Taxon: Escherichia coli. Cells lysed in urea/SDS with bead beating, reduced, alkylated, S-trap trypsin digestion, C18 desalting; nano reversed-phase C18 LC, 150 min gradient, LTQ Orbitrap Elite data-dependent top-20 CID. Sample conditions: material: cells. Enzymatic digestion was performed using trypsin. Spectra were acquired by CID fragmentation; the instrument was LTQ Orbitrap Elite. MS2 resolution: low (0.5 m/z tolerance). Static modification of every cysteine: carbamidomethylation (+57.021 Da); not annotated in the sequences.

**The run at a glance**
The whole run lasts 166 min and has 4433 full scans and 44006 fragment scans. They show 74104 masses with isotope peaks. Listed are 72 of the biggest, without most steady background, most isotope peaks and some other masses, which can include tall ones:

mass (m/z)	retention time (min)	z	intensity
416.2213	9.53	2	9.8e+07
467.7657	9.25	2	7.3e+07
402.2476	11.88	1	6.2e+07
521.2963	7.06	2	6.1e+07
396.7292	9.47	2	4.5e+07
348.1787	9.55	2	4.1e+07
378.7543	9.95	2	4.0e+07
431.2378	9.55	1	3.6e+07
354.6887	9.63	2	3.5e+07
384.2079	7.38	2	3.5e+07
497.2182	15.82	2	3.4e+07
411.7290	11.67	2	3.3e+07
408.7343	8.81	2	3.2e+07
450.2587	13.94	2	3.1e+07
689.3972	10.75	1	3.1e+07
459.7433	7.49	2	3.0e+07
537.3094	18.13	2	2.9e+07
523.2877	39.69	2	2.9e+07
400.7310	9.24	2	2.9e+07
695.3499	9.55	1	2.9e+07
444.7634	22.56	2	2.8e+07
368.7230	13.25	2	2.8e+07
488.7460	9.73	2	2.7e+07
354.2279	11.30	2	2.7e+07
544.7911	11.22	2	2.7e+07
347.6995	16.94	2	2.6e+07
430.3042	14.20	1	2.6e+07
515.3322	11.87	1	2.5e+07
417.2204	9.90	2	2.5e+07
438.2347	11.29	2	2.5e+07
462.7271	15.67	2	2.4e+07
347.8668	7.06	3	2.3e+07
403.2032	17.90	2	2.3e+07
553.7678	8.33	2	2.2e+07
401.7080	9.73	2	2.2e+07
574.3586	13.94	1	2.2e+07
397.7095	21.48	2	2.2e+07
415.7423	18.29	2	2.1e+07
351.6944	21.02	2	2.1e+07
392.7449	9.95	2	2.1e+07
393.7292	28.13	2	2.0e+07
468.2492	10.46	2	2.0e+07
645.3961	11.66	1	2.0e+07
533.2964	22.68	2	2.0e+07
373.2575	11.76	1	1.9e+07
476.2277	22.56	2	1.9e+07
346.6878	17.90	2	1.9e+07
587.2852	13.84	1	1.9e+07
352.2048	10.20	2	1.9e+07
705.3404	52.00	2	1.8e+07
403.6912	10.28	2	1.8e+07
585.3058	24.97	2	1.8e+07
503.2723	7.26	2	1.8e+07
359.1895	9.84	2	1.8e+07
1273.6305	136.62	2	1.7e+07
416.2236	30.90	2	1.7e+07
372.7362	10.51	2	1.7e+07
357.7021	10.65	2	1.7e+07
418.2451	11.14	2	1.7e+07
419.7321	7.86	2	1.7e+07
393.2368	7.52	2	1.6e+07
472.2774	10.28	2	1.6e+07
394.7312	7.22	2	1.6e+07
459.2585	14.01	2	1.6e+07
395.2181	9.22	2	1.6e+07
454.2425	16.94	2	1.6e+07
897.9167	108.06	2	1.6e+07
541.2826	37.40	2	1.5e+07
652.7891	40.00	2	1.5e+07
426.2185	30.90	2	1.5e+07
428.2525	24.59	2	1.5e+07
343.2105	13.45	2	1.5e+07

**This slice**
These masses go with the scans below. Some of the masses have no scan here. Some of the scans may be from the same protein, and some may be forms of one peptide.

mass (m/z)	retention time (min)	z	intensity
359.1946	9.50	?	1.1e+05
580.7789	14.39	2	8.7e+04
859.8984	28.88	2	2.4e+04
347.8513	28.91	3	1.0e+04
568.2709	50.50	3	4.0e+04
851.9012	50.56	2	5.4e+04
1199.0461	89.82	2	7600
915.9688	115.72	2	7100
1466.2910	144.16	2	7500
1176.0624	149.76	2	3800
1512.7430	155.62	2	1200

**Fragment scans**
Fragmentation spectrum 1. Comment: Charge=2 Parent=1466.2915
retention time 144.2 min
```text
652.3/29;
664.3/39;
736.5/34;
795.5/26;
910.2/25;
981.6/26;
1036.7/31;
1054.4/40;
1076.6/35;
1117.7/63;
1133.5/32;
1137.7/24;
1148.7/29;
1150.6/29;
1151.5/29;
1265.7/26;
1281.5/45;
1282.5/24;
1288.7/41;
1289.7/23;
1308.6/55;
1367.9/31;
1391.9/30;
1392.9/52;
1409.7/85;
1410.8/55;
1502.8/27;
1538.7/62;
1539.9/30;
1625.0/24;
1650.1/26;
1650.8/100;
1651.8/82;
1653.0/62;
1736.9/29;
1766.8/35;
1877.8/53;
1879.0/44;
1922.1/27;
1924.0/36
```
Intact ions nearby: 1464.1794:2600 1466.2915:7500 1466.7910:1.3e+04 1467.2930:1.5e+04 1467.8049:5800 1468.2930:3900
Ion assignments: 664.3 [y6]; 1054.4 [y9]; 1281.5 [y11]; 1736.9 [y16]; 1922.1 [y18]; 652.3 [b7]; 1308.6 [b13]; 1409.7 [b14]; 1650.8 [b17]; 1150.6 [y10-NH3]; 1282.5 [y11 13C]; 1410.8 [b14 13C]; 1651.8 [b17 13C]
Peptide: ITAAPVVDENGKLTGAINLQDFYQAGII (0.90)
Source protein: Arabinose 5-phosphate isomerase GutQ (gutQ, Q8X4S5)

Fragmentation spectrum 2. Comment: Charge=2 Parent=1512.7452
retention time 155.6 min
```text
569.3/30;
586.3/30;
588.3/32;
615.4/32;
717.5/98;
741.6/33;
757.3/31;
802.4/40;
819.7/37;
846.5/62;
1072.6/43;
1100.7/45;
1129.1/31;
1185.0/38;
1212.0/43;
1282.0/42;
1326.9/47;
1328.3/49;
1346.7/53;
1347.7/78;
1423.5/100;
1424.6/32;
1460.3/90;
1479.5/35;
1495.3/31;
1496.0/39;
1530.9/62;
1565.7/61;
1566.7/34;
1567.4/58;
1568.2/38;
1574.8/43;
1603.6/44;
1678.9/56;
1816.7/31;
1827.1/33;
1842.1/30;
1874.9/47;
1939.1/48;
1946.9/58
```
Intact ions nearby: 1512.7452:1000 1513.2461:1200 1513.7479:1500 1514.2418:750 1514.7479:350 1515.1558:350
Ion assignments: 819.7 [y7]; 1423.5 [y13]; 1565.7 [y15]; 1678.9 [y16]; 588.3 [b5]; 717.5 [b6]; 1346.7 [b12]; 1530.9 [b14]; 1424.6 [y13 13C]; 1566.7 [y15 13C]
Peptide: [Gln->pyro-Glu]-QHPELEAGPQEFLAAGASFNQMVTALER (0.90)
Source protein: Sensor protein CpxA (cpxA, P0AE84)

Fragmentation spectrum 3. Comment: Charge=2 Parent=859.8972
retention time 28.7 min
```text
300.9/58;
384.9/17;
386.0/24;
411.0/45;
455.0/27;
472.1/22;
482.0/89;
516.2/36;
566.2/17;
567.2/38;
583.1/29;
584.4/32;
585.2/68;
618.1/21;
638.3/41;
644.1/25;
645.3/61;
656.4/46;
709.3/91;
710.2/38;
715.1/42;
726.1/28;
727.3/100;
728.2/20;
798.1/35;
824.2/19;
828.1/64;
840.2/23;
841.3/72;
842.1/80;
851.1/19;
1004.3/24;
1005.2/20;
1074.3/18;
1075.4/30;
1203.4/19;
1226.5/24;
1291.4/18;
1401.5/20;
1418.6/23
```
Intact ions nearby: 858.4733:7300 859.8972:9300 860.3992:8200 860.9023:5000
Ion assignments: 645.3 [y5]; 1004.3 [y8]; 1075.4 [y9]; 1418.6 [y13]; 300.9 [b2]; 644.1 [b6]; 715.1 [b7]; 1074.3 [b10]; 386.0 [y3-NH3]; 840.2 [y7-NH3]; 1401.5 [y13-NH3]; 411.0 [b3-H2O]; 516.2 [y4 or b4]; 1203.4 [b11 or y11]; 851.1 [precursor-H2O²⁺]; 1005.2 [y8 13C]
Peptide: HYQSGAAM[Oxidation]PDELQQK (0.90)
Source protein: Dipeptidyl carboxypeptidase (dcp, P24171)

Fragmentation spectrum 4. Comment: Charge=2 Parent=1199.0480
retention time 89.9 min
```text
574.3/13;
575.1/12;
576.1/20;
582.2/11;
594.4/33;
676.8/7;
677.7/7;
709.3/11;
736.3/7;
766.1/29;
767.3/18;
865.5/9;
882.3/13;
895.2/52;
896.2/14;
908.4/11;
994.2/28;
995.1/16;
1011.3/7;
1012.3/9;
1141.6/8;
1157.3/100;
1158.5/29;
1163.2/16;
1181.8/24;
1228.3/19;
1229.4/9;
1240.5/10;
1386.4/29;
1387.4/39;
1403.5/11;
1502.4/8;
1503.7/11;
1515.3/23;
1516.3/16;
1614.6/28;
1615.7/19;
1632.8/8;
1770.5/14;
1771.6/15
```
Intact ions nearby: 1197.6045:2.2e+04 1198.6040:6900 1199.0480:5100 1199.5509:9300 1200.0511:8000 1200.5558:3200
Ion assignments: 1011.3 [y10]
Peptide: LAHSPADRMYMLGGM[Oxidation]SDTASNR (0.25); LAHSPADRM[Oxidation]YMLGGMSDTASNR (0.05); another sequence or form (0.70)
Source protein: Type IV secretion protein Rhs (Z0705, Q8X4B0), if the peptide is right

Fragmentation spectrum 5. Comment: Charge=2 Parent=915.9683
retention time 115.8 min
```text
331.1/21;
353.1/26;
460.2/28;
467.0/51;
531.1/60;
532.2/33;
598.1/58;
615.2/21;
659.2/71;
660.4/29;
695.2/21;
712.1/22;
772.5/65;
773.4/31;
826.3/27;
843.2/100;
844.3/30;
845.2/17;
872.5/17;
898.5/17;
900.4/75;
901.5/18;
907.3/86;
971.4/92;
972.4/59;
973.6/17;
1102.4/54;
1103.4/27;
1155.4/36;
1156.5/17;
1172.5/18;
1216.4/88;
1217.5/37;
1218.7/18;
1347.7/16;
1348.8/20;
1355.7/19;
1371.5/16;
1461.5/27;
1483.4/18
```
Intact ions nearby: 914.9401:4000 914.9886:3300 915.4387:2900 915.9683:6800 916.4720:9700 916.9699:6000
Ion assignments: 331.1 [y3]; 460.2 [y4]; 531.1 [y5]; 659.2 [y6]; 772.5 [y7]; 900.4 [y8]; 971.4 [y9]; 1102.4 [y10]; 1216.4 [y11]; 1347.7 [y12]; 1461.5 [y13]; 615.2 [b5]; 1172.5 [b10]; 1371.5 [b12]; 353.1 [b3-NH3]; 467.0 [b4-NH3]; 598.1 [b5-NH3]; 712.1 [b6-NH3]; 843.2 [b7-NH3]; 660.4 [y6 13C]; 773.4 [y7 13C]; 844.3 [b7-NH3 13C]; 901.5 [y8 13C]; 972.4 [y9 13C]; 1103.4 [y10 13C]; 1217.5 [y11 13C]
Peptide: QLQNMNMAQLQAEIAK (0.99)
Source protein: 3-demethoxyubiquinol 3-hydroxylase (ubiF, P75728)

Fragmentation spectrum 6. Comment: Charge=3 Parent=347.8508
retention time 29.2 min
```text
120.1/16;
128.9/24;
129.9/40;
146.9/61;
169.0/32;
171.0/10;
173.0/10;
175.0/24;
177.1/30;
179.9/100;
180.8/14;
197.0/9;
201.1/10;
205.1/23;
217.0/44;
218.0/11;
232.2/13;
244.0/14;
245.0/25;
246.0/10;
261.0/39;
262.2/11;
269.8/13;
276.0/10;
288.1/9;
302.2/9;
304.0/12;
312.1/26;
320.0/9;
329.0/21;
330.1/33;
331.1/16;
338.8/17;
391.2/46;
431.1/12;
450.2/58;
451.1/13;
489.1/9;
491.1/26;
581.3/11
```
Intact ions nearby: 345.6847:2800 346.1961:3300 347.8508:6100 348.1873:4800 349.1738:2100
Ion assignments: 175.0 [y1]; 312.1 [y2]; 391.2 [y6²⁺]; 261.0 [b2]; 489.1 [b4]; 245.0 [b4²⁺]; 330.1 [a3]
Peptide: IM[Oxidation]PMLQHR (0.90)
Source protein: Dipeptidyl carboxypeptidase (dcp, P24171)

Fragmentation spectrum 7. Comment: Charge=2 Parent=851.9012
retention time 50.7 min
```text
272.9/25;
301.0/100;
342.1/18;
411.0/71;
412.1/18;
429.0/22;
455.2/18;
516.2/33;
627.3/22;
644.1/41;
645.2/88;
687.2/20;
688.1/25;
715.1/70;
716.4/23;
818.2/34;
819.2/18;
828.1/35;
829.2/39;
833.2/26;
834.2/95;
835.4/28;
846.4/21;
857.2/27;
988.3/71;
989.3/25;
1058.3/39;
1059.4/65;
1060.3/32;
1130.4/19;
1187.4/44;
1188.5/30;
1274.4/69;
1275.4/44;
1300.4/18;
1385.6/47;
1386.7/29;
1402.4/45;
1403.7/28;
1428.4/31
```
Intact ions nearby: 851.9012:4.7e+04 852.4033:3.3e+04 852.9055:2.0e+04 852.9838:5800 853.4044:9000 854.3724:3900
Against scan 3, this peptide measures about 15.99 Da lighter. Recurring here: scan 3's b2, b6, b7 and y5. Moved by the same mass: that scan's b10 to 1058.3, y8 to 988.3, y9 to 1059.4, y13 to 1402.4.
Ion assignments: 516.2 [y4]; 645.2 [y5]; 857.2 [y7]; 988.3 [y8]; 1059.4 [y9]; 1130.4 [y10]; 1187.4 [y11]; 1274.4 [y12]; 1402.4 [y13]; 301.0 [b2]; 429.0 [b3]; 644.1 [b6]; 715.1 [b7]; 1058.3 [b10]; 1300.4 [b12]; 1428.4 [b13]; 411.0 [b3-H2O]; 829.2 [b8-NH3]; 272.9 [a2]; 687.2 [a7]; 627.3 [y5-H2O or b6-NH3]; 989.3 [y8 13C]; 1060.3 [y9 13C]; 1188.5 [y11 13C]; 1275.4 [y12 13C]
Peptide: HYQSGAAMPDELQQK (0.99)
Source protein: Dipeptidyl carboxypeptidase (dcp, P24171)

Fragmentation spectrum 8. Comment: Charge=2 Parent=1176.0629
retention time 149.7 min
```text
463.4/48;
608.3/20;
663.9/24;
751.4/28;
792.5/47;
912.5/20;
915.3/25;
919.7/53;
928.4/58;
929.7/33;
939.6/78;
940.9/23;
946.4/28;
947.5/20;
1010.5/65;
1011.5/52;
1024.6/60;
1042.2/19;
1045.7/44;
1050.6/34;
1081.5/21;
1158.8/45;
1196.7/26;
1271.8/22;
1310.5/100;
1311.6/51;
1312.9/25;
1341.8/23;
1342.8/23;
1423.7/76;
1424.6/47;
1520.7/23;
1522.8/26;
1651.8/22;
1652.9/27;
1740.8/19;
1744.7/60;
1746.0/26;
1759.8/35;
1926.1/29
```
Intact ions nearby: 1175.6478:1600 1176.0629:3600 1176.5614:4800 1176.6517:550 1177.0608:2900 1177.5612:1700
Ion assignments: 463.4 [y4]; 792.5 [y7]; 939.6 [y8]; 1010.5 [y9]; 1081.5 [y10]; 1310.5 [y12]; 1423.7 [y13]; 1522.8 [y14]; 1651.8 [y15]; 928.4 [b8]; 1341.8 [b12]; 1759.8 [b16]; 1024.6 [b9-NH3]; 1011.5 [y9 13C]; 1311.6 [y12 13C]; 1342.8 [b12 13C]; 1424.6 [y13 13C]; 1652.9 [y15 13C]
Peptide: ANQLWSEVLDNAAFEAEQMGK (0.99)
Source protein: Sensor protein CpxA (cpxA, P0AE84)

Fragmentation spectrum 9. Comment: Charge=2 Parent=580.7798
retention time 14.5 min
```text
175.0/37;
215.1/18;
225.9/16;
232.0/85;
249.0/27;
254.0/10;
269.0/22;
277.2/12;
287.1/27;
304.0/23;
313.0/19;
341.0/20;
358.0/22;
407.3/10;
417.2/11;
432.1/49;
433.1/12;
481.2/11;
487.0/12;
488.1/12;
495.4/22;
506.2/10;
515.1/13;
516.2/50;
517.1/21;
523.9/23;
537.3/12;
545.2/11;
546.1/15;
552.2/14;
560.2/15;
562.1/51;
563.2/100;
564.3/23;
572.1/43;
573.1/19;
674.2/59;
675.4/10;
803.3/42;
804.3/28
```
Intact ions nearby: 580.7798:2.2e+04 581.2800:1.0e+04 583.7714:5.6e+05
Ion assignments: 175.0 [y1]; 304.0 [y2]; 432.1 [y3]; 560.2 [y4]; 674.2 [y5]; 803.3 [y6]; 523.9 [y8²⁺]; 358.0 [b3]; 487.0 [b4]; 341.0 [b3-NH3]; 572.1 [precursor-H2O²⁺]; 433.1 [y3 13C]; 804.3 [y6 13C]
Peptide: NGWENKQER (0.99)
Source protein: 2,7-anhydro-N-acetylneuraminate hydratase (nanY, P39353)

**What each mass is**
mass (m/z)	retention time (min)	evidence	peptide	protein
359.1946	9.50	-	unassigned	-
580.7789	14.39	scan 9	NGWENKQER	nanY
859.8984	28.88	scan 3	HYQSGAAM[Oxidation]PDELQQK	dcp
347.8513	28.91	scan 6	IM[Oxidation]PMLQHR	dcp
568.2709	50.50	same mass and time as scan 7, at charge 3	HYQSGAAMPDELQQK	dcp
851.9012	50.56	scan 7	HYQSGAAMPDELQQK	dcp
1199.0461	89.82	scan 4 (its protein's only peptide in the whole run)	LAHSPADRMYMLGGM[Oxidation]SDTASNR (only a guess)	Type IV secretion protein Rhs (Q8X4B0), if the peptide is right (rests on one peptide)
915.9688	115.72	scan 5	QLQNMNMAQLQAEIAK	ubiF
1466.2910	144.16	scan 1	ITAAPVVDENGKLTGAINLQDFYQAGII	gutQ
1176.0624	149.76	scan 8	ANQLWSEVLDNAAFEAEQMGK	cpxA
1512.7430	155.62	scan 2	[Gln->pyro-Glu]-QHPELEAGPQEFLAAGASFNQMVTALER	cpxA

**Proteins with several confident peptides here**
- Scans 2 and 8: 2 peptides of Sensor protein CpxA (cpxA, P0AE84). These scans cover residues 207-234 and 310-330 of its 457 residues.
- Scans 3, 6 and 7: 2 peptides of Dipeptidyl carboxypeptidase (dcp, P24171). These scans cover residues 521-535 and 670-677 of its 681 residues.